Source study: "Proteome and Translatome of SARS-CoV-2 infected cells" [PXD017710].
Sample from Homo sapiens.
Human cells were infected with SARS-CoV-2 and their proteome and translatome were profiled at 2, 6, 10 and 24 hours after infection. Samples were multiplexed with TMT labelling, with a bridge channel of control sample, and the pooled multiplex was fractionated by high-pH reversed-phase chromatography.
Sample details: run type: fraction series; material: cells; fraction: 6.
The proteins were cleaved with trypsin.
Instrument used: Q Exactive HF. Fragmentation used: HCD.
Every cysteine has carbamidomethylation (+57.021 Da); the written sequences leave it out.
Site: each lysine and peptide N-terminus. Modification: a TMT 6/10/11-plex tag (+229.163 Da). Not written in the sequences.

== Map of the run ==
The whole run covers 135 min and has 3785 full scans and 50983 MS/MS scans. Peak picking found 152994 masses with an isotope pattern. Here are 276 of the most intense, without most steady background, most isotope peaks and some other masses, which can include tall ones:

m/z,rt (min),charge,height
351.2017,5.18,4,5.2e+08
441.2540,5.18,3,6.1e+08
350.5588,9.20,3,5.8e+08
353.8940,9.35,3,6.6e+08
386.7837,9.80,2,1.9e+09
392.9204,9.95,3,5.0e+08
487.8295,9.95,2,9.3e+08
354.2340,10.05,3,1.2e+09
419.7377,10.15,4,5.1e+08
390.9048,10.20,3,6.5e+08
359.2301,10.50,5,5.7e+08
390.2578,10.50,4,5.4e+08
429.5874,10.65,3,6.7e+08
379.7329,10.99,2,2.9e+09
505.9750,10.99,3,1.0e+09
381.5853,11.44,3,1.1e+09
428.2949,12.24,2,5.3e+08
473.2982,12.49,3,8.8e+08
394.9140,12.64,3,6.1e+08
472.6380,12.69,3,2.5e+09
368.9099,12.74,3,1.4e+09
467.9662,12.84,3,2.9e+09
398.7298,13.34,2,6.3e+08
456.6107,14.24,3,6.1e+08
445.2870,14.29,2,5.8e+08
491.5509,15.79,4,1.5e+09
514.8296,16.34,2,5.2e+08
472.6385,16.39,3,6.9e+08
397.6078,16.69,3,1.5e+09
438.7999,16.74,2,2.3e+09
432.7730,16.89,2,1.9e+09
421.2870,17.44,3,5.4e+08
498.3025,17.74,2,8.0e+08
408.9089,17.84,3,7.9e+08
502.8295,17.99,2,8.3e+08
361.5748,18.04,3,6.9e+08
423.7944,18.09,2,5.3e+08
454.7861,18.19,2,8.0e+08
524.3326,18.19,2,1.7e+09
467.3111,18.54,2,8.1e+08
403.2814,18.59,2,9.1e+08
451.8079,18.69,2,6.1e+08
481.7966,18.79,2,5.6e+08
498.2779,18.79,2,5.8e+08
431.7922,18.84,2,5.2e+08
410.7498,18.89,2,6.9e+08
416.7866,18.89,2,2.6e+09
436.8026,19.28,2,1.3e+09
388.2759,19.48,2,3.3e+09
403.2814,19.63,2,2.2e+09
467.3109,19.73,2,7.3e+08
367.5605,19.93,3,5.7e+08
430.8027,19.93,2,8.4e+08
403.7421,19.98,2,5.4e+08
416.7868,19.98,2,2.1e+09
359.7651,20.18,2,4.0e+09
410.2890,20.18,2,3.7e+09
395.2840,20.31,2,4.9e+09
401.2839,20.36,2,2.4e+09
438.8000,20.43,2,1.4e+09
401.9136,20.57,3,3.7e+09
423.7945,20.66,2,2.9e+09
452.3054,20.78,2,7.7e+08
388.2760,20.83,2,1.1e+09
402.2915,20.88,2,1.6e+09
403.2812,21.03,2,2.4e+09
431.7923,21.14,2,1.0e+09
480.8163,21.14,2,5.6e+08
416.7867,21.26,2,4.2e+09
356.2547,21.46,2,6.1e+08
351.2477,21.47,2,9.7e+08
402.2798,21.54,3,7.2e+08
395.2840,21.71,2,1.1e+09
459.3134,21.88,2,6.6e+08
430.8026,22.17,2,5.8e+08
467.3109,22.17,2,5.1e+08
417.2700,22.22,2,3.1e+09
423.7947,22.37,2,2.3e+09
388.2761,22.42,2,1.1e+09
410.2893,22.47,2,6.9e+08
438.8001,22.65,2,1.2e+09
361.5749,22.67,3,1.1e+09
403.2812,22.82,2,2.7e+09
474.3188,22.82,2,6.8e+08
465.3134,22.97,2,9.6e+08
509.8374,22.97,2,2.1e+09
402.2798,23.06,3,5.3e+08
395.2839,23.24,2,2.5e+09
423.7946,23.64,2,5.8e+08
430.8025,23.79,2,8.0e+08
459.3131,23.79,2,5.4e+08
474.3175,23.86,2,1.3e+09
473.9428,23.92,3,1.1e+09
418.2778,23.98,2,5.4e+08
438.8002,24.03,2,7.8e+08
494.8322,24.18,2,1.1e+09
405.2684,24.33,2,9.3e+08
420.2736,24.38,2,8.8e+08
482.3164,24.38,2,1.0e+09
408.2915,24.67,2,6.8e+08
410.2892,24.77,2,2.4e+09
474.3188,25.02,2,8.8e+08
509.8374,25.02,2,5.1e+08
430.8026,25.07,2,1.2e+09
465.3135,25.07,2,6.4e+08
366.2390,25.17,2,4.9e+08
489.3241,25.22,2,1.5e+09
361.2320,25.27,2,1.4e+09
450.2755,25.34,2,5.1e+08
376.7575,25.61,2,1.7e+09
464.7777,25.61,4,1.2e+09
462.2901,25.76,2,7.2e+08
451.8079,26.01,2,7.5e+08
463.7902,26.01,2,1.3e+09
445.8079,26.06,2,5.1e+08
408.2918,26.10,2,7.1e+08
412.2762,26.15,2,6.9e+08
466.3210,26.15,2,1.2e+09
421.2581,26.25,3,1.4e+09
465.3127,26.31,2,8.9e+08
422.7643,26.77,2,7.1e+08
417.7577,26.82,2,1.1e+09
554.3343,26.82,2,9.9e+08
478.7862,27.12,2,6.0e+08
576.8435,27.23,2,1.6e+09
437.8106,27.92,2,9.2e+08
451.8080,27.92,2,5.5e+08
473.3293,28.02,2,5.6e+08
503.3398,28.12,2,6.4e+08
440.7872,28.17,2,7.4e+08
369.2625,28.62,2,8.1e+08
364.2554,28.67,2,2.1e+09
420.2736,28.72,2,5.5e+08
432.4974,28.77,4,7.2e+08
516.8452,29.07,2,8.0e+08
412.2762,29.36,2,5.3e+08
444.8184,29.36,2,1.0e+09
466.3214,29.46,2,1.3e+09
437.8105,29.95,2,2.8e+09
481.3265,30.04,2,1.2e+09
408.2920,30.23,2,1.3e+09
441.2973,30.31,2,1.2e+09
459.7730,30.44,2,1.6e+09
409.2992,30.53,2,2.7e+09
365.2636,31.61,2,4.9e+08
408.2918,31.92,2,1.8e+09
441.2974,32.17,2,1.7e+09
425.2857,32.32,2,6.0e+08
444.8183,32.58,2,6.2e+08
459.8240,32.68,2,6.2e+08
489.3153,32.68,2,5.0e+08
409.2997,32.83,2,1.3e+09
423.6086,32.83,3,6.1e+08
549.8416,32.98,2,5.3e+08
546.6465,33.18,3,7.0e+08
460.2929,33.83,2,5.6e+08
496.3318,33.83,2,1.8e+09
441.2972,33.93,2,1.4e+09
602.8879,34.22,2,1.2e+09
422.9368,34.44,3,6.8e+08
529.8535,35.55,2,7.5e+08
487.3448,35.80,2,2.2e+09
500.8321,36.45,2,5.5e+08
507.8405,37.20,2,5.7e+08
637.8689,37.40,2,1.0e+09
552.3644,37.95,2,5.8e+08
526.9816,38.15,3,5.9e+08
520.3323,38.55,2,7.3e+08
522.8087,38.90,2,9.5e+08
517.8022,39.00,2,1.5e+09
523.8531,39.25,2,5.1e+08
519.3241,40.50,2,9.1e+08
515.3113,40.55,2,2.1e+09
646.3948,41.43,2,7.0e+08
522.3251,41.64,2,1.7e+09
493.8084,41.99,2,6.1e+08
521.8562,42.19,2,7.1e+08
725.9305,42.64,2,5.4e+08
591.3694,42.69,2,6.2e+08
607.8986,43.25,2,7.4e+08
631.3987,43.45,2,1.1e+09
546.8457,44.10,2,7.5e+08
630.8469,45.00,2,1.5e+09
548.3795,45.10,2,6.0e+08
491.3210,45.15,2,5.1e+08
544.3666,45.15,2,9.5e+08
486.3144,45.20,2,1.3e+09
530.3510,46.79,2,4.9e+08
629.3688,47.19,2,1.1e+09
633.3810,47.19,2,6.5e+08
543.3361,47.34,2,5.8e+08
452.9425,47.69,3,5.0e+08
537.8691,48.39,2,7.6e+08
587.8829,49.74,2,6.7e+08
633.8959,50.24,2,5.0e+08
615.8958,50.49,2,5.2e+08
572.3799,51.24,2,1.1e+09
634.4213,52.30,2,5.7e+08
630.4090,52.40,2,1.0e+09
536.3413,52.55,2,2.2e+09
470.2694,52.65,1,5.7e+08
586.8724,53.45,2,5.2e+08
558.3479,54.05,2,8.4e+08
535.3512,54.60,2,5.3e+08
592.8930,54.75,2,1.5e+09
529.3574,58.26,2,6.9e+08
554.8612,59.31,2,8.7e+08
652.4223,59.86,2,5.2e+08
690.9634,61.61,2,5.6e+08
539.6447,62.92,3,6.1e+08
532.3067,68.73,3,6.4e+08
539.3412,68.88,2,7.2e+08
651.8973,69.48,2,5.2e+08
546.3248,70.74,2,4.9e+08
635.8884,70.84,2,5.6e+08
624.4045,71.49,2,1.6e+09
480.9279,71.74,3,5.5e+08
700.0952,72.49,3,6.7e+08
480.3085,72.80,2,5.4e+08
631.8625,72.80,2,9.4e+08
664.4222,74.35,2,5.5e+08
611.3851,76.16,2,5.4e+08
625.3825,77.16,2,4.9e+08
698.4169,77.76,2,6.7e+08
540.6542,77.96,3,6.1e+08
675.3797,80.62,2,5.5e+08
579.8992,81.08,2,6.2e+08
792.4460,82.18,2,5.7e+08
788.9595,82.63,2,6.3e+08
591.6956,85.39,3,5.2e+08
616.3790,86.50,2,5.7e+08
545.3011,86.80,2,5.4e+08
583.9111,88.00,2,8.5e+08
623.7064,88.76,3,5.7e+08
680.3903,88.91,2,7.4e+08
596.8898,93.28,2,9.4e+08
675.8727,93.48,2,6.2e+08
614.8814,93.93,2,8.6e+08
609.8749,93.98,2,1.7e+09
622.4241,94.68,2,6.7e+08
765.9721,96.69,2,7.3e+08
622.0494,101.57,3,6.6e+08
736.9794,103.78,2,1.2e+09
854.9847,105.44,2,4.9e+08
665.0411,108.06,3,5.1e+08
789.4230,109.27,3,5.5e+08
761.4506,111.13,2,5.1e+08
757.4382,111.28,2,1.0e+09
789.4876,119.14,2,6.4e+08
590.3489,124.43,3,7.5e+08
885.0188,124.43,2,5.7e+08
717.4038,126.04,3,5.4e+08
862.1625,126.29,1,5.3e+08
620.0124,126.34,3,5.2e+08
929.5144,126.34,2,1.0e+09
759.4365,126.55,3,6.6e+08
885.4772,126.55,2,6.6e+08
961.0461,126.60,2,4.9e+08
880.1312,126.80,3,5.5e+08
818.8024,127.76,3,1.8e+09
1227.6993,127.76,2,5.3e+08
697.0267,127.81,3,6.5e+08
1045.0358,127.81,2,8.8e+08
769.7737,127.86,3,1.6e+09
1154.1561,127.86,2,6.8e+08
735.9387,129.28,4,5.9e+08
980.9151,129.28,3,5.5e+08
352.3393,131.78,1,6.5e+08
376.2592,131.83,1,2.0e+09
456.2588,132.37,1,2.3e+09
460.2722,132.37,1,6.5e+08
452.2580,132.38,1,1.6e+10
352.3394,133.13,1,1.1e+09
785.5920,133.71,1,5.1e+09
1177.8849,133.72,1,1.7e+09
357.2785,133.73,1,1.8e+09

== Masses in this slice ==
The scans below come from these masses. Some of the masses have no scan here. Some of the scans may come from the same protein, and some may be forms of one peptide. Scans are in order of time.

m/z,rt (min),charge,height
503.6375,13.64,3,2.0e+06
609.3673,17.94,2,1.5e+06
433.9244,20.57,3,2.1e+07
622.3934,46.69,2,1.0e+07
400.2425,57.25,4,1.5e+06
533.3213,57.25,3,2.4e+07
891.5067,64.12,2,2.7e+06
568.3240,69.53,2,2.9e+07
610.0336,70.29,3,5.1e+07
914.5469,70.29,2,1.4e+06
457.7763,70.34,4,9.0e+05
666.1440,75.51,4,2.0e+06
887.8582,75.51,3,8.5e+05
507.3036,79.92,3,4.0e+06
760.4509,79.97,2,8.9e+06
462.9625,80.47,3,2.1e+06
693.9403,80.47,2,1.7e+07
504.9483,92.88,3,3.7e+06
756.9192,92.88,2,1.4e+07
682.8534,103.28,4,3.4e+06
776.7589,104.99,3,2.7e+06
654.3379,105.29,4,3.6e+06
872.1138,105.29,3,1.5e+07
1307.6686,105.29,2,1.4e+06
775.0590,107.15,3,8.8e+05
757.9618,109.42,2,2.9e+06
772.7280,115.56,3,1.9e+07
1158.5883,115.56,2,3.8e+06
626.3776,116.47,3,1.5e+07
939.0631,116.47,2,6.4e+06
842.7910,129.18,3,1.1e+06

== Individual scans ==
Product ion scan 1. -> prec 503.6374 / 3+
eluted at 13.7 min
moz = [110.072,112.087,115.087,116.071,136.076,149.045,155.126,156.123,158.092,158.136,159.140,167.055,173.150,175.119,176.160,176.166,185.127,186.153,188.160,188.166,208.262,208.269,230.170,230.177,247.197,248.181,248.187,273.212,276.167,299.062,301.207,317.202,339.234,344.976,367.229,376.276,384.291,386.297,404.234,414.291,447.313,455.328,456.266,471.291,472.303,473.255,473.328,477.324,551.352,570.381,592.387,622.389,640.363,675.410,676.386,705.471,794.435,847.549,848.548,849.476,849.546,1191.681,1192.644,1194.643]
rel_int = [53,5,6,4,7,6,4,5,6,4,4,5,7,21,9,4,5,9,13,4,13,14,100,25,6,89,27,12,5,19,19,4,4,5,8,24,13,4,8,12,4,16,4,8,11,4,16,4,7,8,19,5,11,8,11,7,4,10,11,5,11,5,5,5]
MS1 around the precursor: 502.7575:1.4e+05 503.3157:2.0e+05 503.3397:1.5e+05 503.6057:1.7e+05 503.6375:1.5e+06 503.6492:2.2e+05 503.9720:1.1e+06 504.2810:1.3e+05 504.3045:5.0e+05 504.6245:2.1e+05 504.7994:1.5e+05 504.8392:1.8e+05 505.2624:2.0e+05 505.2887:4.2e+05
Peak identities:
376.276  y1 +K
473.328  y2 +P
570.381  y3 +P
317.202  b1 +S
404.234  b2 +S
640.363  b4-17
794.435  b6-17
112.087  imm(R-17)
230.170  cleaved tag
Peptide: SSPRPGQPPK
Certainty: 65%
Protein: Claudin-2 (CLDN2, P57739), if the peptide is right

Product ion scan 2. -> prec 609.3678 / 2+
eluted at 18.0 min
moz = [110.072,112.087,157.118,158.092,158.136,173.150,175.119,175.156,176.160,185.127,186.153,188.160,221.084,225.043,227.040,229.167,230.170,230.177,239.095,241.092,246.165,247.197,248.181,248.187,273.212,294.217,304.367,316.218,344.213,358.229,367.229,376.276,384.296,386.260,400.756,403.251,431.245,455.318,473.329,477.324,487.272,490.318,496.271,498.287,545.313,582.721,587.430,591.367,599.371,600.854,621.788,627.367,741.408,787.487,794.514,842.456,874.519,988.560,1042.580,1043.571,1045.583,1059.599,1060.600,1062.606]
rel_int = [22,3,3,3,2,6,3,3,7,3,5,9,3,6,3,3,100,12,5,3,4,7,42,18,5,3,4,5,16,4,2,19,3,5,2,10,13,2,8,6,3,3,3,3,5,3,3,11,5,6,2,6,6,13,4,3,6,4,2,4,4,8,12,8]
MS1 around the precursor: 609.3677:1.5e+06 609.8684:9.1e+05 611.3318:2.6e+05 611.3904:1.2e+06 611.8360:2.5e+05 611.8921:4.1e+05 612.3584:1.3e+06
Peak identities:
376.276  y1 +K
477.324  y2 +T
591.367  y3 +N
787.487  y5 +PV
874.519  y6 +S
344.213  b1 +N
431.245  b2 +S
627.367  b4 +PV
741.408  b5 +N
842.456  b6 +T
316.218  a1
403.251  a2
599.371  a4
600.854  parent-17(2+)
230.170  cleaved tag
Peptide: NSPVNTK
Certainty: 98%
Protein: Actin-related protein 2/3 complex subunit 5-like protein (ARPC5L, Q9BPX5)

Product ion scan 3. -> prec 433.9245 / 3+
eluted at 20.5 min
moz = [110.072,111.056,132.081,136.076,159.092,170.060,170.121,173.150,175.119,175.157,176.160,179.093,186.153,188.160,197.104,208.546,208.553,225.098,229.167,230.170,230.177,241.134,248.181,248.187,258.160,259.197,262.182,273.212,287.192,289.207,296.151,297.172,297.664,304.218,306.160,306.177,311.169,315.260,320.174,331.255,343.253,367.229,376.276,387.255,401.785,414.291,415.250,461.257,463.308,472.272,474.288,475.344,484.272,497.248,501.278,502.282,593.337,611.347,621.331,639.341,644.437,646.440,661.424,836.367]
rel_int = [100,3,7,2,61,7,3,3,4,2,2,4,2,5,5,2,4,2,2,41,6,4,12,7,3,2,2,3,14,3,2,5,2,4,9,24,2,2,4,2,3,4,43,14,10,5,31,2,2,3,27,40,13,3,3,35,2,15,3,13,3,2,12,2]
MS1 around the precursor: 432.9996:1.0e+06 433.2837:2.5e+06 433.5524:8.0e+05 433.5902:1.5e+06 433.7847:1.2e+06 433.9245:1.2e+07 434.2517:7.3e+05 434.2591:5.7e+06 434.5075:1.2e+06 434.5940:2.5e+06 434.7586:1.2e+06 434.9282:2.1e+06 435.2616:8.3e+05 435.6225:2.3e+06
Peak identities:
376.276  y1 +K
475.344  y2 +V
661.424  y3 +W
287.192  b1 +G
415.250  b2 +Q
502.282  b3 +S
639.341  b4 +H
320.174  b4(2+)
484.272  b3-18
621.331  b4-18
311.169  b4-18(2+)
259.197  a1
387.255  a2
474.288  a3
611.347  a4
197.104  int. SH-28
225.098  int. SH
110.072  imm(H)
159.092  imm(W)
230.170  cleaved tag
Peptide: GQSHWVK
Certainty: 99%
Protein: Nucleoporin SEH1 (SEH1L, Q96EE3)

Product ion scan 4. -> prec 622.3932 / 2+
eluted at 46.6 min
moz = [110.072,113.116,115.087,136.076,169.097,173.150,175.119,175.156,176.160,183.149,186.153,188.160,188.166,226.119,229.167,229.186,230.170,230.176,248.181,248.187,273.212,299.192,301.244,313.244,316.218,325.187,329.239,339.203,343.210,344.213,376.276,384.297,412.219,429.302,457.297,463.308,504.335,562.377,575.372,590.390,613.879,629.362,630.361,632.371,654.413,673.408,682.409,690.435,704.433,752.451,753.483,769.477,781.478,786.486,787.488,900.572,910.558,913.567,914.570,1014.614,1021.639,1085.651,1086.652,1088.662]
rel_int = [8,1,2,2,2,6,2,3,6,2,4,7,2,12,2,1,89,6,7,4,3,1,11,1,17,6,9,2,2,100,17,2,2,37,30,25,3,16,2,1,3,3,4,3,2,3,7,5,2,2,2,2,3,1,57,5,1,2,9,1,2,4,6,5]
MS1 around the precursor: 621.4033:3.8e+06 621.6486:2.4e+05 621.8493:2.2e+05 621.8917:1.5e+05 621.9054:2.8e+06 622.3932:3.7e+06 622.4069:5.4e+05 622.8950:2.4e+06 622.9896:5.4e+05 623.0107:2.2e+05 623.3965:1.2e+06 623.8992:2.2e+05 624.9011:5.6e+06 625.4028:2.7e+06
Peak identities:
376.276  y1 +K
463.308  y2 +S
562.377  y3 +V
690.435  y4 +Q
787.488  y5 +P
900.572  y6 +I
344.213  b1 +N
457.297  b2 +I
682.409  b4 +PQ
781.478  b5 +V
673.408  y4-17
769.477  y5-18
316.218  a1
429.302  a2
654.413  a4
753.483  a5
613.879  parent-17(2+)
226.119  int. PQ
325.187  int. PQV
339.203  int. IPQ
412.219  int. PQVS
230.170  cleaved tag
Peptide: NIPQVSK
Certainty: 90%
Other contenders: NLPQVSK, 5%
Protein: Arf-GAP with dual PH domain-containing protein 1 (ADAP1, O75689) (or a close relative)

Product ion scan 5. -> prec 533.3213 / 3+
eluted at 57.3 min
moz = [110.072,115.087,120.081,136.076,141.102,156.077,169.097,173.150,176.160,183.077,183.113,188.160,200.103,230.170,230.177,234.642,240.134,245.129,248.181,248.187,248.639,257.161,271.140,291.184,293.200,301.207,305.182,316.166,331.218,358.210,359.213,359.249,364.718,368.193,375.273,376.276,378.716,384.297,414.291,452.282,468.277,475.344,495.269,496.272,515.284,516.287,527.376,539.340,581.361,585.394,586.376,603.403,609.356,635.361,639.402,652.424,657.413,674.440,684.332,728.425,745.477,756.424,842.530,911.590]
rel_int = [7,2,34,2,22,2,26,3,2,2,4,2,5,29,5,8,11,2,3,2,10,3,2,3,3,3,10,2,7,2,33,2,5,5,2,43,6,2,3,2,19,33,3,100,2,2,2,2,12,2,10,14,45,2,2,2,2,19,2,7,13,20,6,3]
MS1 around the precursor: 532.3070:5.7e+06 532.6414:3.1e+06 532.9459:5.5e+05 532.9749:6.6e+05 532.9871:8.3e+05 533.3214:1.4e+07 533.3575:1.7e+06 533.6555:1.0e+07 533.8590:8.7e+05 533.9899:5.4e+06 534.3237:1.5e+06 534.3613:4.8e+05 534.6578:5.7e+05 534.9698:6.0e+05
Peak identities:
376.276  y1 +K
475.344  y2 +V
603.403  y3 +Q
674.440  y4 +A
745.477  y5 +A
842.530  y6 +P
359.213  b1 +E
496.272  b2 +H
248.639  b2(2+)
609.356  b3 +L
305.182  b3(2+)
756.424  b4 +F
378.716  b4(2+)
359.249  y1-17
585.394  y3-18
586.376  y3-17
657.413  y4-17
331.218  a1
468.277  a2
581.361  a3
728.425  a4
141.102  int. PA-28
169.097  int. PA
200.103  int. AQ
240.134  int. PAA
245.129  int. FP
271.140  int. AAQ
316.166  int. FPA
358.210  int. LFP
368.193  int. PAAQ
495.269  int. HLFP
110.072  imm(H)
120.081  imm(F)
230.170  cleaved tag
Peptide: EHLFPAAQVK
Certainty: 99%
Protein: Short-chain specific acyl-CoA dehydrogenase, mitochondrial (ACADS, P16219)

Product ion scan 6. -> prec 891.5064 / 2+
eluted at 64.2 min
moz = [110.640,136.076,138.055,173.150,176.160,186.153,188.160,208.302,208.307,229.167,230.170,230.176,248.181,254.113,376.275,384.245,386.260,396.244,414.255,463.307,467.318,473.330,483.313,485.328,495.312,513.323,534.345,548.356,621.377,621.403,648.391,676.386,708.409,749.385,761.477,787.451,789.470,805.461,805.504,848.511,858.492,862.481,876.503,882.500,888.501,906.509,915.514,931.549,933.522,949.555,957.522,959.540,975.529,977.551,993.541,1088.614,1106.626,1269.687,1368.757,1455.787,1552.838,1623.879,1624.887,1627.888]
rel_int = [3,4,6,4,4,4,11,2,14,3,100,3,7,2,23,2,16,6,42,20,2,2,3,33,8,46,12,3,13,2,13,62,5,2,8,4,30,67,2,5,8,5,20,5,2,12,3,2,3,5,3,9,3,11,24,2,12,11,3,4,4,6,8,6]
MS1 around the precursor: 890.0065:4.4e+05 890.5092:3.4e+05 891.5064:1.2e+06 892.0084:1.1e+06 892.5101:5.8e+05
Peak identities:
376.275  y1 +K
463.307  y2 +S
534.345  y3 +A
621.377  y4 +S
708.409  y5 +S
805.461  y6 +P
906.509  y7 +T
993.541  y8 +S
1106.626  y9 +L
1269.687  y10 +Y
1368.757  y11 +V
1455.787  y12 +S
414.255  b2 +PS
513.323  b3 +V
676.386  b4 +Y
789.470  b5 +L
876.503  b6 +S
977.551  b7 +T
787.451  y6-18
888.501  y7-18
975.529  y8-18
1088.614  y9-18
396.244  b2-18
495.312  b3-18
858.492  b6-18
959.540  b7-18
386.260  a2
485.328  a3
648.391  a4
761.477  a5
848.511  a6
949.555  a7
882.500  parent-18(2+)
136.076  imm(Y)
230.170  cleaved tag
Peptide: PSVYLSTPSSASK
Certainty: 99%
Protein: CD2-associated protein (CD2AP, Q9Y5K6)

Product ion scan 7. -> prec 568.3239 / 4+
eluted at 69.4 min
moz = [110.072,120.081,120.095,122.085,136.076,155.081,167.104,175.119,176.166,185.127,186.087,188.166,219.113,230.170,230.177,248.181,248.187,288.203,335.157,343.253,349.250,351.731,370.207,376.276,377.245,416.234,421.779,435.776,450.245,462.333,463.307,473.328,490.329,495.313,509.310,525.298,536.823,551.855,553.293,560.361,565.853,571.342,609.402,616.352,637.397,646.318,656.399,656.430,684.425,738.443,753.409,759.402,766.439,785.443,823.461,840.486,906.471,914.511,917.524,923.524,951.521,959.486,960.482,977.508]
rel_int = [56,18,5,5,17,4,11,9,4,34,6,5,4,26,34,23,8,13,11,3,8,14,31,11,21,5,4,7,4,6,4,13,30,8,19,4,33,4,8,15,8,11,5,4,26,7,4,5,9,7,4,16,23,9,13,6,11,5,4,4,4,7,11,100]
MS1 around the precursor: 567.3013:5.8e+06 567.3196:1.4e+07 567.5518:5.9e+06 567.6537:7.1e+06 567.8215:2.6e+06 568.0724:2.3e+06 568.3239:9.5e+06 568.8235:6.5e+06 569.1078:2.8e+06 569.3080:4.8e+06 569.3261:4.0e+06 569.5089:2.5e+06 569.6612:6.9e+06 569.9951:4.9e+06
Peak identities:
376.276  y1 +K
463.307  y2 +S
560.361  y3 +P
351.731  b2(2+) +KD
435.776  b4(2+) +PA
509.310  b5(2+) +F
565.853  b6(2+) +L
110.072  imm(H)
120.081  imm(F)
136.076  imm(Y)
230.170  cleaved tag
Peptide: KDPAFLHYYDPSK with an M+2 precursor
Certainty: 85%
Protein: Pleckstrin-2 (PLEK2, Q9NYT0)

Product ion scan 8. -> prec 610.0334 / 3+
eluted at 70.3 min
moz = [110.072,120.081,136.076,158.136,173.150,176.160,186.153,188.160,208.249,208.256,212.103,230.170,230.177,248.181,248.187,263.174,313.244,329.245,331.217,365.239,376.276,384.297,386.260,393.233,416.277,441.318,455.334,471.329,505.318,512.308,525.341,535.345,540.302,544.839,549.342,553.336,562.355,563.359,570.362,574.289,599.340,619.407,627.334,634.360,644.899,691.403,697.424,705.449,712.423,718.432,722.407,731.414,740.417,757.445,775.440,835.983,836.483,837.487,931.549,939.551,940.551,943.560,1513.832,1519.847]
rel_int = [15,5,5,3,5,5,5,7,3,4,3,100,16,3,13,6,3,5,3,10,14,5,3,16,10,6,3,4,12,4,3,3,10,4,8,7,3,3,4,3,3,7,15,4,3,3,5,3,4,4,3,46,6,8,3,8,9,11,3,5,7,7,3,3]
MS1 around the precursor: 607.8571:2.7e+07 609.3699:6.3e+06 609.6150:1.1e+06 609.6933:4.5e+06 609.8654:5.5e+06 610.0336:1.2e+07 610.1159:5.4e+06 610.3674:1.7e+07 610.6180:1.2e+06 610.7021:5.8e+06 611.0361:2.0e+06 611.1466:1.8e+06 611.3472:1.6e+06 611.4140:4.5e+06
Peak identities:
376.276  y1 +K
505.318  y2 +E
634.360  y3 +E
731.414  y4 +P
544.839  y5(2+) +K
644.899  y7(2+) +SL
718.432  y8(2+) +F
393.233  b1 +Y
540.302  b2 +F
627.334  b3 +S
740.417  b4 +L
549.342  b5(2+) +K
722.407  b4-18
365.239  a1
512.308  a2
599.340  a3
712.423  a4
705.449  int. FSLK
120.081  imm(F)
136.076  imm(Y)
230.170  cleaved tag
Peptide: YFSLKPEEK
Certainty: 99%
Protein: CD2-associated protein (CD2AP, Q9Y5K6)

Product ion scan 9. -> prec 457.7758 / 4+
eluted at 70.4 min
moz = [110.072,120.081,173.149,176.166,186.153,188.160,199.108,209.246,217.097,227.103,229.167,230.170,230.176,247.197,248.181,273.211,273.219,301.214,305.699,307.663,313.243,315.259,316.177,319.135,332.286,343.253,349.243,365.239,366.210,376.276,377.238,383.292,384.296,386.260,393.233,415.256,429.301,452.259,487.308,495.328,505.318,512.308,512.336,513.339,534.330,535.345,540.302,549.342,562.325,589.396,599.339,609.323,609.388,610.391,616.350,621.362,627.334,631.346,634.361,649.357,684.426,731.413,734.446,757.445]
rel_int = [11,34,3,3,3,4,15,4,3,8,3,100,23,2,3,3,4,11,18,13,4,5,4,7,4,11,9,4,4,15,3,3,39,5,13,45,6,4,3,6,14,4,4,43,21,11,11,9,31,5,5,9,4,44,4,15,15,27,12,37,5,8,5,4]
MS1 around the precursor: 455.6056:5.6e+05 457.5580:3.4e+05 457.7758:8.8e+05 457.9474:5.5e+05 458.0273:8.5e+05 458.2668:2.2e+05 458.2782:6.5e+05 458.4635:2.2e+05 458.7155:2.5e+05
Same neutral mass as scan 8, in a different charge state and at about the same time. Shared peaks include scan 8's b1, b2, b3, b5(2+), y1, y2, y3 and y4.
Peak identities:
376.276  y1 +K
505.318  y2 +E
634.361  y3 +E
731.413  y4 +P
366.210  y4(2+)
393.233  b1 +Y
540.302  b2 +F
627.334  b3 +S
549.342  b5(2+) +LK
487.308  y2-18
616.350  y3-18
609.323  b3-18
365.239  a1
512.308  a2
599.339  a3
120.081  imm(F)
230.170  cleaved tag
Peptide: YFSLKPEEK
Certainty: 99%
Protein: CD2-associated protein (CD2AP, Q9Y5K6)

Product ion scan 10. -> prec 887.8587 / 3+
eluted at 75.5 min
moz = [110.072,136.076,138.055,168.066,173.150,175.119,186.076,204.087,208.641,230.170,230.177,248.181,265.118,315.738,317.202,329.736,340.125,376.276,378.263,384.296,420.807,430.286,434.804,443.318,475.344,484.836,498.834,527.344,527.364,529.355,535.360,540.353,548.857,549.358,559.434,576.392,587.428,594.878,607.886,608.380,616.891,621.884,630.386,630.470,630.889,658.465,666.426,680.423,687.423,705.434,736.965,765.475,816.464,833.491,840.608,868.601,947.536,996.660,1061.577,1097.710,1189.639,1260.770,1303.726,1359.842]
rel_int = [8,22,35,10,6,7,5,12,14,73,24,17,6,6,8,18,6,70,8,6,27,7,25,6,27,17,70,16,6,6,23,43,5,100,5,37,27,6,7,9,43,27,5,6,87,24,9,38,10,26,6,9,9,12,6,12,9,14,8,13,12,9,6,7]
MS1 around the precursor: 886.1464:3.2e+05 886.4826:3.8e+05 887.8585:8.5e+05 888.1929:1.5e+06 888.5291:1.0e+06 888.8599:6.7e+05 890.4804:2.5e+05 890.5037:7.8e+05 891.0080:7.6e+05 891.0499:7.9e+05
Peak identities:
376.276  y1 +K
475.344  y2 +V
576.392  y3 +T
705.434  y4 +E
833.491  y5 +Q
947.536  y6 +N
1061.577  y7 +N
1189.639  y9 +GA
587.428  b1 +K
658.465  b2 +A
329.736  b2(2+)
378.263  b3(2+) +P
868.601  b4 +I
434.804  b4(2+)
996.660  b5 +Q
498.834  b5(2+)
1097.710  b6 +T
549.358  b6(2+)
1260.770  b7 +Y
630.889  b7(2+)
1359.842  b8 +V
680.423  b8(2+)
736.965  b9(2+) +L
765.475  b10(2+) +G
687.423  y4-18
816.464  y5-17
540.353  b6-18(2+)
621.884  b7-18(2+)
559.434  a1
630.470  a2
840.608  a4
265.118  int. TY
136.076  imm(Y)
230.170  cleaved tag
Peptide: KAPIQTYVLGANNQETVK
Certainty: 99%
Protein: CWF19-like protein 1 (CWF19L1, Q69YN2)

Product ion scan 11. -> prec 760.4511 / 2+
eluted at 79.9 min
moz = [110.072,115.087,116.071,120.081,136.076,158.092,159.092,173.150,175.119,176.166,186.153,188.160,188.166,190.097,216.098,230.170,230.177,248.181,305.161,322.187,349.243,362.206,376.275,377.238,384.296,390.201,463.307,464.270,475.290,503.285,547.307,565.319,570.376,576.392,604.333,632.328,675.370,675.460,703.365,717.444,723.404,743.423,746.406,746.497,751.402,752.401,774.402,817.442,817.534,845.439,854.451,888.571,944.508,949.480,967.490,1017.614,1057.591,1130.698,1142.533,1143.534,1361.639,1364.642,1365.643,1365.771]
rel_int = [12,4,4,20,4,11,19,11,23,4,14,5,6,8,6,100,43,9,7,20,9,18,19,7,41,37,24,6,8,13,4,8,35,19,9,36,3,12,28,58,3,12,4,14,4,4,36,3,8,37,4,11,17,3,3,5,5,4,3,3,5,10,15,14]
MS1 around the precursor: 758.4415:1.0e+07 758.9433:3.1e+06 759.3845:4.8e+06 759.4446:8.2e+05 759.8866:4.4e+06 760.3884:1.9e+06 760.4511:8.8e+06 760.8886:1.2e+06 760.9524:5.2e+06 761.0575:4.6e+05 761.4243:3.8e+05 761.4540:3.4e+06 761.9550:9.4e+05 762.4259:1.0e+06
Peak identities:
376.275  y1 +K
463.307  y2 +S
576.392  y3 +L
675.460  y4 +V
746.497  y5 +A
817.534  y6 +A
888.571  y7 +A
1017.614  y8 +E
1130.698  y9 +L
390.201  b1 +C
503.285  b2 +L
632.328  b3 +E
703.365  b4 +A
774.402  b5 +A
845.439  b6 +A
944.508  b7 +V
1057.591  b8 +L
362.206  a1
475.290  a2
604.333  a3
675.370  a4
746.406  a5
817.442  a6
230.170  cleaved tag
Peptide: CLEAAAVLSK
Certainty: 99%
Protein: Pyruvate dehydrogenase E1 component subunit beta, mitochondrial (PDHB, P11177)

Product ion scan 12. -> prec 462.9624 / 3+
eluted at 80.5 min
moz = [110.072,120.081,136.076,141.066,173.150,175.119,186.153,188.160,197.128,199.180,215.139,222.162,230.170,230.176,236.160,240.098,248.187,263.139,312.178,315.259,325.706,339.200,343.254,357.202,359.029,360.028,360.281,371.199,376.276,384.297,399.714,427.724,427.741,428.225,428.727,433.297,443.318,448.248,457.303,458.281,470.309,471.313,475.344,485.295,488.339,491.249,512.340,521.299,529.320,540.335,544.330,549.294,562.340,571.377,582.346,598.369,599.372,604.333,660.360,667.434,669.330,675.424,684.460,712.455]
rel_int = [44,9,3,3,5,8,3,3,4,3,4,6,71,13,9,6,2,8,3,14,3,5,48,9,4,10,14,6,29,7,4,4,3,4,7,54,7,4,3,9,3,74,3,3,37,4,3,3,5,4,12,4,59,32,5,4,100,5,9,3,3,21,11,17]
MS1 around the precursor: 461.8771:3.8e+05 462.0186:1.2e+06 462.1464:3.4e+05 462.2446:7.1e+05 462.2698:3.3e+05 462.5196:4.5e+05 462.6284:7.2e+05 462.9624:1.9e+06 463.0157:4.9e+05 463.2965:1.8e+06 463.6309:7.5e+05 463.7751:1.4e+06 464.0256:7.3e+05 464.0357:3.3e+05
Peak identities:
376.276  y1 +K
433.297  y2 +G
562.340  y3 +E
675.424  y4 +I
343.254  b1 +I
471.313  b2 +Q
599.372  b3 +Q
712.455  b4 +I
544.330  y3-18
582.346  b3-17
315.259  a1
443.318  a2
571.377  a3
684.460  a4
230.170  cleaved tag
Peptide: IQQIIEGK
Certainty: 99%
Protein: Dynamin-like GTPase OPA1, mitochondrial (OPA1, O60313)

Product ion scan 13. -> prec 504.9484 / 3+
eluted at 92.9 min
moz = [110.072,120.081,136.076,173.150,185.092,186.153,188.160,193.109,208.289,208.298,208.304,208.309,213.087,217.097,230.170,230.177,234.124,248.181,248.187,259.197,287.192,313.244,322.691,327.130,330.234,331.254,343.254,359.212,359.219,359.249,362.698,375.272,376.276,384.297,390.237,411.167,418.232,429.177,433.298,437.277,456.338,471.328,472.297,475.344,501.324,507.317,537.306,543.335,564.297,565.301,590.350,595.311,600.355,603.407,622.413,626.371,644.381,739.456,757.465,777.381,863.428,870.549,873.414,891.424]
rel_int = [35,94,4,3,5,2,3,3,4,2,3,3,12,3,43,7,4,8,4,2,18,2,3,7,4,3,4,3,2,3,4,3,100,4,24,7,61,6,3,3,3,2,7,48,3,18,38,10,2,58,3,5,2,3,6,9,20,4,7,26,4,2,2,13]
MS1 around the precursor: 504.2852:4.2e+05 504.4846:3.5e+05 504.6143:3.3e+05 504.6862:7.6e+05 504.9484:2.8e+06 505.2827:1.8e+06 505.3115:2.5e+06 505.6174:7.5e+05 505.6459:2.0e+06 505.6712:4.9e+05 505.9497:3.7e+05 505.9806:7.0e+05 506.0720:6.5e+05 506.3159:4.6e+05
Peak identities:
376.276  y1 +K
475.344  y2 +V
622.413  y3 +F
287.192  b1 +G
418.232  b2 +M
565.301  b3 +F
777.381  b5 +PD
891.424  b6 +N
359.249  y1-17
873.414  b6-18
259.197  a1
390.237  a2
537.306  a3
863.428  a6
185.092  int. PD-28
213.087  int. PD
327.130  int. PDN
120.081  imm(F)
230.170  cleaved tag
Peptide: GMFPDNFVK
Certainty: 99%
Protein: CD2-associated protein (CD2AP, Q9Y5K6)
Likely co-fragmented peptide: ELATLLHMK [z=3] - b2 472.297, y2 507.317, b3 543.335, b4 644.381, b5 757.465, b6 870.549

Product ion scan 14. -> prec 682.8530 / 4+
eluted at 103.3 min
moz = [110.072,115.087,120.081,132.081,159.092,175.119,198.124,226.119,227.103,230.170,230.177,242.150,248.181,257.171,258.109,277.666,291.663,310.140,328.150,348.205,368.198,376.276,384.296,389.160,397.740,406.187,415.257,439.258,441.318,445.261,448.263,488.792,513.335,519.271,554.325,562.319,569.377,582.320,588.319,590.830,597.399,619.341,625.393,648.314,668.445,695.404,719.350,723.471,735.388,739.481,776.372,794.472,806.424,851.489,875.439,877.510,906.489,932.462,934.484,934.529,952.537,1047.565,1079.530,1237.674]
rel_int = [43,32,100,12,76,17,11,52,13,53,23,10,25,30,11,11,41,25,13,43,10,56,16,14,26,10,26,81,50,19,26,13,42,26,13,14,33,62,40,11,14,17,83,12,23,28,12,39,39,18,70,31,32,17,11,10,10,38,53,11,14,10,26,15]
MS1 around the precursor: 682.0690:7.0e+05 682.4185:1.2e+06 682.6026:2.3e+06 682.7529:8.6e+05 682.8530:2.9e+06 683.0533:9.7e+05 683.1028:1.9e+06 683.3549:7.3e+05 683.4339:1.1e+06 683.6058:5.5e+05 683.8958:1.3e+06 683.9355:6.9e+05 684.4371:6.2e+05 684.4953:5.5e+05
Peak identities:
175.119  y1 +R
406.187  y3 +CA
519.271  y4 +I
648.314  y5 +E
719.350  y6 +A
776.372  y7 +G
875.439  y8 +V
932.462  y9 +G
1079.530  y10 +F
445.261  b2 +TN
582.320  b3 +H
291.663  b3(2+)
695.404  b4 +L
348.205  b4(2+)
794.472  b5 +V
397.740  b5(2+)
448.263  b6(2+) +T
562.319  b8(2+) +VE
590.830  b9(2+) +G
1237.674  b10 +G
619.341  b10(2+)
389.160  y3-17
877.510  b6-18
439.258  b6-18(2+)
488.792  b7-18(2+)
554.325  a3
198.124  int. PQ-28
226.119  int. PQ
258.109  int. GAE
110.072  imm(H)
120.081  imm(F)
159.092  imm(W)
230.170  cleaved tag
Peptide: TNHLVTVEGGWPQFGVGAEICAR with an M+1 precursor
Certainty: 99%
Protein: Pyruvate dehydrogenase E1 component subunit beta, mitochondrial (PDHB, P11177)

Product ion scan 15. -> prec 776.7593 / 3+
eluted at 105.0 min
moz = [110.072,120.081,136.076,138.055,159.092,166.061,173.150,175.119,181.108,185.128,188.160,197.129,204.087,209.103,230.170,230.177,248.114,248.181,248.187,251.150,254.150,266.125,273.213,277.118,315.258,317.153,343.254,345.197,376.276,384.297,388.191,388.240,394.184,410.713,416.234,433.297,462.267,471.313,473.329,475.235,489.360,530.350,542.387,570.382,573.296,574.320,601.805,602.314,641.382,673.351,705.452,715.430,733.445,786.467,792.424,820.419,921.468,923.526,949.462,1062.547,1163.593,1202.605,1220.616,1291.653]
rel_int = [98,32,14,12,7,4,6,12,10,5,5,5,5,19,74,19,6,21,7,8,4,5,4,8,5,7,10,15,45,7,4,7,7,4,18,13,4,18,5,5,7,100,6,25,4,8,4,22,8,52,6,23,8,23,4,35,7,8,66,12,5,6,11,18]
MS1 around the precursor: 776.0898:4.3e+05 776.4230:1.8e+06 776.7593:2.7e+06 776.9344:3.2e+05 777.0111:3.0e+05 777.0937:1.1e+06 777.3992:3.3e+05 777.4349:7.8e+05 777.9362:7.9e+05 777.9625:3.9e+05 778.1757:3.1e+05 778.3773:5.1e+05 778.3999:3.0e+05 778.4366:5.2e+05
Peak identities:
376.276  y1 +K
433.297  y2 +G
530.350  y3 +P
715.430  y5 +GQ
786.467  y6 +A
923.526  y7 +H
462.267  y7(2+)
345.197  b1 +D
416.234  b2 +A
602.314  b3 +W
673.351  b4 +A
820.419  b5 +F
949.462  b6 +E
1062.547  b7 +I
1163.593  b8 +T
1220.616  b9 +G
1291.653  b10 +A
641.382  y4-17
1202.605  b9-18
388.240  a2
574.320  a3
792.424  a5
921.468  a6
181.108  int. HA-28
185.128  int. AI
209.103  int. HA
251.150  int. IH
266.125  int. HAG
277.118  int. FE
394.184  int. HAGQ
110.072  imm(H)
120.081  imm(F)
159.092  imm(W)
230.170  cleaved tag
Peptide: DAWAFEITGAIHAGQPGK with an M+1 precursor
Certainty: 99%
Protein: Pleckstrin-2 (PLEK2, Q9NYT0)

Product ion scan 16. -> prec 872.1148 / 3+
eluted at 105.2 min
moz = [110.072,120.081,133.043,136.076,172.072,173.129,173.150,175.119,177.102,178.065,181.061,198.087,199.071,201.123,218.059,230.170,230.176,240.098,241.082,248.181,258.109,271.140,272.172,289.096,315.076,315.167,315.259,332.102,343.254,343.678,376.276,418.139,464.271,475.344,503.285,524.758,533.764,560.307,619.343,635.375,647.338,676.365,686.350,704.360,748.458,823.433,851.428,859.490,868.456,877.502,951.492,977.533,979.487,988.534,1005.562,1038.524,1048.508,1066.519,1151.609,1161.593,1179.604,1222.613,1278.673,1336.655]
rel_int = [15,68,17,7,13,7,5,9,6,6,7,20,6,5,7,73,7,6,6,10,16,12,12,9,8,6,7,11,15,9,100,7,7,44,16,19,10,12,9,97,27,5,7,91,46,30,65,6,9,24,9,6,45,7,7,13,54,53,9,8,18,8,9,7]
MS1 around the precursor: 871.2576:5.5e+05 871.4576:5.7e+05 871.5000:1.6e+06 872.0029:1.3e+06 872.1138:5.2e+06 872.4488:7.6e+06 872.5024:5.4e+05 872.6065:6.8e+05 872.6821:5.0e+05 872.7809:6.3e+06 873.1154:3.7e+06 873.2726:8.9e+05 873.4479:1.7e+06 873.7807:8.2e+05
Peak identities:
376.276  y1 +K
475.344  y2 +V
635.375  y3 +C
748.458  y4 +I
877.502  y5 +E
1005.562  y6 +Q
1222.613  y8 +GC
1336.655  y9 +N
343.254  b1 +L
503.285  b2 +C
560.307  b3 +G
647.338  b4 +S
704.360  b5 +G
851.428  b6 +F
979.487  b7 +Q
1066.519  b8 +S
1179.604  b9 +I
1278.673  b10 +V
859.490  y5-18
988.534  y6-17
686.350  b5-18
1048.508  b8-18
1161.593  b9-18
315.259  a1
619.343  a4
676.365  a5
823.433  a6
951.492  a7
1038.524  a8
1151.609  a9
172.072  int. NG
173.129  int. SI-28
201.123  int. SI
218.059  int. CG
240.098  int. QE-18
258.109  int. QE
271.140  int. VNG
289.096  int. CQ
332.102  int. NGC
418.139  int. CQE
120.081  imm(F)
133.043  imm(C(cam))
230.170  cleaved tag
Peptide: LCGSGFQSIVNGCQEICVK
Certainty: 99%
Protein: 3-ketoacyl-CoA thiolase, mitochondrial (ACAA2, P42765)

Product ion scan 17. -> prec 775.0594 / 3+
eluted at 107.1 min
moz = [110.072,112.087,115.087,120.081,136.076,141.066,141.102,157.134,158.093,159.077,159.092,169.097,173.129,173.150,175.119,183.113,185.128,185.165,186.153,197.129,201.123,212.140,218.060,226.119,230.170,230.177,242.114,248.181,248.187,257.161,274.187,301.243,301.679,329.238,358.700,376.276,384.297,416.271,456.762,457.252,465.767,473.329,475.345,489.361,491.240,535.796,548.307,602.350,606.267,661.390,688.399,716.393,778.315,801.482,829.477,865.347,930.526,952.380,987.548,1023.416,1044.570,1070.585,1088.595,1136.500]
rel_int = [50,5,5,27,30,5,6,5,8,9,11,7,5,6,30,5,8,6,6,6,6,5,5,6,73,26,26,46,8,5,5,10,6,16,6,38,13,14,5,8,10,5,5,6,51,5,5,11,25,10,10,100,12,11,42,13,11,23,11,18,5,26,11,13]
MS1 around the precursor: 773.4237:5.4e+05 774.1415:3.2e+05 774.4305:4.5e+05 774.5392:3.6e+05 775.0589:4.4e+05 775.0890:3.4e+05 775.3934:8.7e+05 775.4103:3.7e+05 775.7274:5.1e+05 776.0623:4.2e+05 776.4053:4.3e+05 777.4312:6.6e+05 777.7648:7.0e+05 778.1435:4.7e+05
Peak identities:
175.119  y1 +R
274.187  y2 +V
491.240  y4 +GC
606.267  y5 +D
778.315  y7 +GD
865.347  y8 +S
952.380  y9 +S
1023.416  y10 +A
1136.500  y11 +L
329.238  b1 +V
416.271  b2 +S
602.350  b3 +W
716.393  b4 +N
829.477  b5 +I
930.526  b6 +T
987.548  b7 +G
1088.595  b8 +T
158.093  y1-17
257.161  y2-17
1070.585  b8-18
301.243  a1
688.399  a4
801.482  a5
141.066  int. TG-18
157.134  int. LA-28
159.077  int. TG
173.129  int. TV-28
183.113  int. TV-18
185.128  int. LA
201.123  int. TV
218.060  int. GC
112.087  imm(R-17)
159.092  imm(W)
230.170  cleaved tag
Peptide: VSWNITGTVLASSGDDGCVR
Certainty: 99%
Protein: Nucleoporin SEH1 (SEH1L, Q96EE3)

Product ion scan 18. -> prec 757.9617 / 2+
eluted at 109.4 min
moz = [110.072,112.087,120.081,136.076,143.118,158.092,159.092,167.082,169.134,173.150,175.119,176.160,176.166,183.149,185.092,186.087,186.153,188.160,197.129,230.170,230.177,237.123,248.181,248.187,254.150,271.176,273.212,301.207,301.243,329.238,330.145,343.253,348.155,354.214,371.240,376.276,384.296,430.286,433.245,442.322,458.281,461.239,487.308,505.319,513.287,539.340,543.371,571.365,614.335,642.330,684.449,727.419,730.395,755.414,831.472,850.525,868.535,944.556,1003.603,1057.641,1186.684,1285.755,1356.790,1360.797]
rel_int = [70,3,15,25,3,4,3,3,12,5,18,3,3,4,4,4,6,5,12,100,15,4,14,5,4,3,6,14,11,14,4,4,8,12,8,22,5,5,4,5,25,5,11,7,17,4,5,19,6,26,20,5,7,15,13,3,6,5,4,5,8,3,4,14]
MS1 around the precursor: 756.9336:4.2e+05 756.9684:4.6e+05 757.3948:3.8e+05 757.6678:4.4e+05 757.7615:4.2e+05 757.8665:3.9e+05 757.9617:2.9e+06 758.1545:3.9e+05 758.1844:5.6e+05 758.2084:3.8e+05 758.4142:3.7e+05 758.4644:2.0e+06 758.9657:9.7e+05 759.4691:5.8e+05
Peak identities:
175.119  y1 +R
371.240  y3 +PV
831.472  y7
944.556  y8 +L
1057.641  y9 +I
1186.684  y10 +E
329.238  b1 +V
458.281  b2 +E
571.365  b3 +I
684.449  b4 +L
868.535  b6 +PS
158.092  y1-17
354.214  y3-17
850.525  b6-18
301.243  a1
430.286  a2
543.371  a3
330.145  int. PSY-18
348.155  int. PSY
461.239  int. LPSY
112.087  imm(R-17)
136.076  imm(Y)
230.170  cleaved tag
Peptide: VEILPSYIPVR
Certainty: 99%
Protein: Gamma-tubulin complex component 4 (TUBGCP4, Q9UGJ1)

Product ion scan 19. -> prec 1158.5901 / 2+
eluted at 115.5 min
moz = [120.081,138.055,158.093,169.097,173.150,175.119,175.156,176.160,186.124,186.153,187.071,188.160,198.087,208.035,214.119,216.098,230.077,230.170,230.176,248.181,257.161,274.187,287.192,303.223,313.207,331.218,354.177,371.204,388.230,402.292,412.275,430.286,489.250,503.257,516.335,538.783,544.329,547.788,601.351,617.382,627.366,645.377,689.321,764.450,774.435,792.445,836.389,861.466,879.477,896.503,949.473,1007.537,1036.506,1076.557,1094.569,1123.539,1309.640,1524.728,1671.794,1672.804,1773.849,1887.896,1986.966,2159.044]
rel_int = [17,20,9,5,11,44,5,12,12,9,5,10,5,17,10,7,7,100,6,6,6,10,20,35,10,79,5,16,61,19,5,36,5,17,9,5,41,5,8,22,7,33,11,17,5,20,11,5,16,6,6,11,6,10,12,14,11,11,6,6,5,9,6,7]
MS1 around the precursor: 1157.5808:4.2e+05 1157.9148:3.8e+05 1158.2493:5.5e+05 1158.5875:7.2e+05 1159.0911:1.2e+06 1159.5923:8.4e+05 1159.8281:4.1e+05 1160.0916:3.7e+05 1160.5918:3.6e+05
Peak identities:
175.119  y1 +R
274.187  y2 +V
388.230  y3 +N
503.257  y4 +D
689.321  y6 +GE
836.389  y7 +F
949.473  y8 +L
1036.506  y9 +S
1123.539  y10 +S
1309.640  y12 +SV
1524.728  y14 +SQ
1671.794  y15 +F
331.218  b1 +T
430.286  b2 +V
544.329  b3 +N
645.377  b4 +T
792.445  b5 +F
879.477  b6 +S
1007.537  b7 +Q
1094.569  b8 +S
158.093  y1-17
257.161  y2-17
371.204  y3-17
412.275  b2-18
627.366  b4-18
774.435  b5-18
861.466  b6-18
1076.557  b8-18
303.223  a1
402.292  a2
516.335  a3
617.382  a4
764.450  a5
186.124  int. VN-28
187.071  int. GE
198.087  int. NT-18
214.119  int. VN
216.098  int. NT
230.077  int. DN
120.081  imm(F)
230.170  cleaved tag
1672.804  y15 M+1
Peptide: TVNTFSQSVSSLFGEDNVR
Certainty: 99%
Protein: BRI3-binding protein (BRI3BP, Q8WY22)

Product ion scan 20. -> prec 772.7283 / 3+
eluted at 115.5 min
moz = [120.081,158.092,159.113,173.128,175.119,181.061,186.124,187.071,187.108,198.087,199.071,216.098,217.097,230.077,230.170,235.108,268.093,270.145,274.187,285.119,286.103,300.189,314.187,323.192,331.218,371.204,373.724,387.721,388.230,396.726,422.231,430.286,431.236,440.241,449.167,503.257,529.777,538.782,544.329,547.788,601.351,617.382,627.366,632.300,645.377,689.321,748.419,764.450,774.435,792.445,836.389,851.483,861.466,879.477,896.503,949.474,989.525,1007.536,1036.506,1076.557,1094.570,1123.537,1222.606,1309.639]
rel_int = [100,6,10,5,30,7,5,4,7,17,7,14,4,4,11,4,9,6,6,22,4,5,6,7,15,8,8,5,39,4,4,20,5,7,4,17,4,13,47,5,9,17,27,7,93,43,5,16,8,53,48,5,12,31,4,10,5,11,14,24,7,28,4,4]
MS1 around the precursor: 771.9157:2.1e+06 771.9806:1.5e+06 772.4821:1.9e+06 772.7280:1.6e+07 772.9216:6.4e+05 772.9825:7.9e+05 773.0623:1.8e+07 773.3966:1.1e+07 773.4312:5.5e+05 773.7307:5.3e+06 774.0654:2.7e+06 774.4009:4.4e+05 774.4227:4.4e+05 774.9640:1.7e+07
The same neutral mass as scan 19, in a different charge state and at about the same time. Shared peaks include that scan's y3, y4, y6, y7, y8, y9, y10 and y12.
Peak identities:
175.119  y1 +R
274.187  y2 +V
388.230  y3 +N
503.257  y4 +D
632.300  y5 +E
689.321  y6 +G
836.389  y7 +F
949.474  y8 +L
1036.506  y9 +S
1123.537  y10 +S
1222.606  y11 +V
1309.639  y12 +S
331.218  b1 +T
430.286  b2 +V
544.329  b3 +N
645.377  b4 +T
792.445  b5 +F
879.477  b6 +S
1007.536  b7 +Q
1094.570  b8 +S
158.092  y1-17
371.204  y3-17
627.366  b4-18
774.435  b5-18
861.466  b6-18
989.525  b7-18
1076.557  b8-18
617.382  a4
764.450  a5
851.483  a6
159.113  int. SV-28
187.071  int. GE
187.108  int. SV
198.087  int. NT-18
216.098  int. NT
217.097  int. FS-18
230.077  int. DN
235.108  int. FS
449.167  int. FGED
120.081  imm(F)
230.170  cleaved tag
Peptide: TVNTFSQSVSSLFGEDNVR
Certainty: 99%
Protein: BRI3-binding protein (BRI3BP, Q8WY22)

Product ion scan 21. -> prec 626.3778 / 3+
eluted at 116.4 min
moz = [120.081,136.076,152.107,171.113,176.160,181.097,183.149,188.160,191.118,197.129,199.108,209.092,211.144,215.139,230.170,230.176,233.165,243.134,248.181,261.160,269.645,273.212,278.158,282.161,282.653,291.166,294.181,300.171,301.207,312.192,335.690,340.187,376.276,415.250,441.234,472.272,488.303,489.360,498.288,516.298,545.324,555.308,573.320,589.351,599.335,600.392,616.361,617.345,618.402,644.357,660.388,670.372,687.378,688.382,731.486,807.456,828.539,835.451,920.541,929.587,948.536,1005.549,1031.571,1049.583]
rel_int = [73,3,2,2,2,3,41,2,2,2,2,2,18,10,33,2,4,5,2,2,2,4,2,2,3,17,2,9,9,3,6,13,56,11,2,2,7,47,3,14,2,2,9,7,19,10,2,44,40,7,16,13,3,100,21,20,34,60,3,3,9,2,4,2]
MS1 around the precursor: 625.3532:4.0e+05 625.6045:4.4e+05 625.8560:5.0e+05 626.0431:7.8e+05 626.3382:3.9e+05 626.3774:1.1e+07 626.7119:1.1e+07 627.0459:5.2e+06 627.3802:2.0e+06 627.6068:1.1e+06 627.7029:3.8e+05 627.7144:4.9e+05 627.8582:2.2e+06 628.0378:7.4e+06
Peak identities:
376.276  y1 +K
489.360  y2 +I
618.402  y3 +E
731.486  y4 +L
828.539  y5 +P
929.587  y6 +T
301.207  b1 +A
415.250  b2 +N
516.298  b3 +T
617.345  b4 +T
688.382  b5 +A
835.451  b6 +F
948.536  b7 +L
1049.583  b8 +T
600.392  y3-18
498.288  b3-18
599.335  b4-18
670.372  b5-18
1031.571  b8-18
273.212  a1
488.303  a3
589.351  a4
660.388  a5
807.456  a6
920.541  a7
171.113  int. TP-28
181.097  int. TP-18
183.149  int. PL-28
197.129  int. LT-18
199.108  int. TP
211.144  int. PL
215.139  int. LT
233.165  int. FL-28
243.134  int. LE
261.160  int. FL
294.181  int. LTP-18
312.192  int. LTP
340.187  int. PLE
441.234  int. TPLE
120.081  imm(F)
230.170  cleaved tag
Peptide: ANTTAFLTPLEIK
Certainty: 99%
Protein: CD2-associated protein (CD2AP, Q9Y5K6)

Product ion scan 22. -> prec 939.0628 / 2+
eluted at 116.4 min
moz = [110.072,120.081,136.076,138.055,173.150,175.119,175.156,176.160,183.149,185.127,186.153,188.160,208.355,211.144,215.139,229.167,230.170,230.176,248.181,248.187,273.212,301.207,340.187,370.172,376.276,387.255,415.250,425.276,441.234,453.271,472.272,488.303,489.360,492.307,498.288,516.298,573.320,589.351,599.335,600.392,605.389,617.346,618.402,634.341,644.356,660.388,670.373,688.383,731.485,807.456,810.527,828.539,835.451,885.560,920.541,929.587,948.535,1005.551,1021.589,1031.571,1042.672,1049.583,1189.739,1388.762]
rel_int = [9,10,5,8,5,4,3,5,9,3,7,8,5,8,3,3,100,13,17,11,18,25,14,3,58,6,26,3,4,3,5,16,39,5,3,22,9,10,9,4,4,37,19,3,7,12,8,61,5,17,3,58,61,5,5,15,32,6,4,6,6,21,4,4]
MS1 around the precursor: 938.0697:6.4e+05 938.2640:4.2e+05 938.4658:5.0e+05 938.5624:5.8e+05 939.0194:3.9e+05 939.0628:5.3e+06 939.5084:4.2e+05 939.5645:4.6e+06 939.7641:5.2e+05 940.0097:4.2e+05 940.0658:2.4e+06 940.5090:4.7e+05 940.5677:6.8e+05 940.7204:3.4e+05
The same neutral mass as scan 21, in a different charge state and at about the same time. Recurring here: scan 21's b7, b8, y1, y2, y3, y4, y5 and y6.
Peak identities:
376.276  y1 +K
489.360  y2 +I
618.402  y3 +E
731.485  y4 +L
828.539  y5 +P
929.587  y6 +T
1042.672  y7 +L
1189.739  y8 +F
301.207  b1 +A
415.250  b2 +N
516.298  b3 +T
617.346  b4 +T
688.383  b5 +A
835.451  b6 +F
948.535  b7 +L
1049.583  b8 +T
1388.762  b11 +PLE
600.392  y3-18
810.527  y5-18
498.288  b3-18
599.335  b4-18
670.373  b5-18
1031.571  b8-18
273.212  a1
387.255  a2
488.303  a3
589.351  a4
660.388  a5
807.456  a6
920.541  a7
1021.589  a8
183.149  int. PL-28
211.144  int. PL
215.139  int. LT
340.187  int. PLE
425.276  int. LTPL
441.234  int. TPLE
453.271  int. PLEI
120.081  imm(F)
230.170  cleaved tag
Peptide: ANTTAFLTPLEIK
Certainty: 99%
Protein: CD2-associated protein (CD2AP, Q9Y5K6)

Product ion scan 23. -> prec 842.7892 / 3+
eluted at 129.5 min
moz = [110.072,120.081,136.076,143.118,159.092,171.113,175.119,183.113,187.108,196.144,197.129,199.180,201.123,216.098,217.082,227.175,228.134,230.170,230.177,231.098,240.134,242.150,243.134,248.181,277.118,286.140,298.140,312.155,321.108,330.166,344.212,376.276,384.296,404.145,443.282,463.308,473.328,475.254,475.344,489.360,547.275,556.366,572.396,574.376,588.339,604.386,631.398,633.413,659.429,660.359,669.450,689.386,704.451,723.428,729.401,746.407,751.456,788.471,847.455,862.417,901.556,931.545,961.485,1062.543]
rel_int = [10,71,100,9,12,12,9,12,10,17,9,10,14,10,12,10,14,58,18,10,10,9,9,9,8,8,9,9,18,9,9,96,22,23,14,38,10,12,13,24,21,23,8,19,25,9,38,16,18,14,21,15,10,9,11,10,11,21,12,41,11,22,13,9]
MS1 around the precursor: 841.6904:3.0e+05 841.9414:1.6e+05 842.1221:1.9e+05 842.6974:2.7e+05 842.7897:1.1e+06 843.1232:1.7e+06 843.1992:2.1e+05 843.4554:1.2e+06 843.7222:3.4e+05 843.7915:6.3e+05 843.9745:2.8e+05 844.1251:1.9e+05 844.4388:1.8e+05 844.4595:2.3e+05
Peak identities: nothing assigned
Peptide: unknown

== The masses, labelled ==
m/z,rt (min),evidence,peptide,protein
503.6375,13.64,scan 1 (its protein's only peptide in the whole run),SSPRPGQPPK (uncertain),"CLDN2, if the peptide is right (rests on one peptide)"
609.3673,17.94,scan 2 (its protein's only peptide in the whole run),NSPVNTK,ARPC5L (rests on one peptide)
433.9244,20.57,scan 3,GQSHWVK,SEH1L
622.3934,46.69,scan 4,NIPQVSK,ADAP1 (or a close relative)
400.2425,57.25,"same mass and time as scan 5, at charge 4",EHLFPAAQVK,ACADS
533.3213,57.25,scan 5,EHLFPAAQVK,ACADS
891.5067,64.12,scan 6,PSVYLSTPSSASK,CD2AP
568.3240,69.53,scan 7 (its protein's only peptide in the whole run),KDPAFLHYYDPSK with an M+2 precursor,PLEK2 (rests on one peptide)
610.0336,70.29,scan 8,YFSLKPEEK,CD2AP
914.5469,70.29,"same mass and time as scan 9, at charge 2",YFSLKPEEK,CD2AP
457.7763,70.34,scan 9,YFSLKPEEK,CD2AP
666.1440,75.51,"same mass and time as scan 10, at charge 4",KAPIQTYVLGANNQETVK,CWF19L1
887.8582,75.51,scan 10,KAPIQTYVLGANNQETVK,CWF19L1
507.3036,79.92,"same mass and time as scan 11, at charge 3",CLEAAAVLSK,PDHB
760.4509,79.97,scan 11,CLEAAAVLSK,PDHB
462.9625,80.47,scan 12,IQQIIEGK,OPA1
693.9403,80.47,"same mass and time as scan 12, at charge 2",IQQIIEGK,OPA1
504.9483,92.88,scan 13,GMFPDNFVK,CD2AP
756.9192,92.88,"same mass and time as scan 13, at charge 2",GMFPDNFVK,CD2AP
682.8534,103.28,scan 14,TNHLVTVEGGWPQFGVGAEICAR with an M+1 precursor,PDHB
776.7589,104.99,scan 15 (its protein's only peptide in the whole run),DAWAFEITGAIHAGQPGK with an M+1 precursor,PLEK2 (rests on one peptide)
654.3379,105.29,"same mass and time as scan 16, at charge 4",LCGSGFQSIVNGCQEICVK,ACAA2
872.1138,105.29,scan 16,LCGSGFQSIVNGCQEICVK,ACAA2
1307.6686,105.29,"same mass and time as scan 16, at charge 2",LCGSGFQSIVNGCQEICVK,ACAA2
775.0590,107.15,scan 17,VSWNITGTVLASSGDDGCVR,SEH1L
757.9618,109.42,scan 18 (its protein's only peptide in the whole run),VEILPSYIPVR,TUBGCP4 (rests on one peptide)
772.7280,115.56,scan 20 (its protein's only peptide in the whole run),TVNTFSQSVSSLFGEDNVR,BRI3BP (rests on one peptide)
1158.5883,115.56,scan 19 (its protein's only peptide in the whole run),TVNTFSQSVSSLFGEDNVR,BRI3BP (rests on one peptide)
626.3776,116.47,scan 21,ANTTAFLTPLEIK,CD2AP
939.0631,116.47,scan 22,ANTTAFLTPLEIK,CD2AP
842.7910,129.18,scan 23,unlabelled,-

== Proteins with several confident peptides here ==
- Scans 3 and 17: 2 peptides of Nucleoporin SEH1 (SEH1L, Q96EE3). These scans cover residues 99-105 and 284-303 of its 360 residues.
- Scans 6, 8, 9, 13, 21 and 22: 4 peptides of CD2-associated protein (CD2AP, Q9Y5K6). These scans cover residues 47-55, 361-369 and 545-570 of its 639 residues.
- Scans 7 and 15: 2 peptides of Pleckstrin-2 (PLEK2, Q9NYT0). These scans cover residues 93-110 and 273-285 of its 353 residues.
- Scans 11 and 14: 2 peptides of Pyruvate dehydrogenase E1 component subunit beta, mitochondrial (PDHB, P11177). These scans cover residues 249-258 and 286-308 of its 359 residues.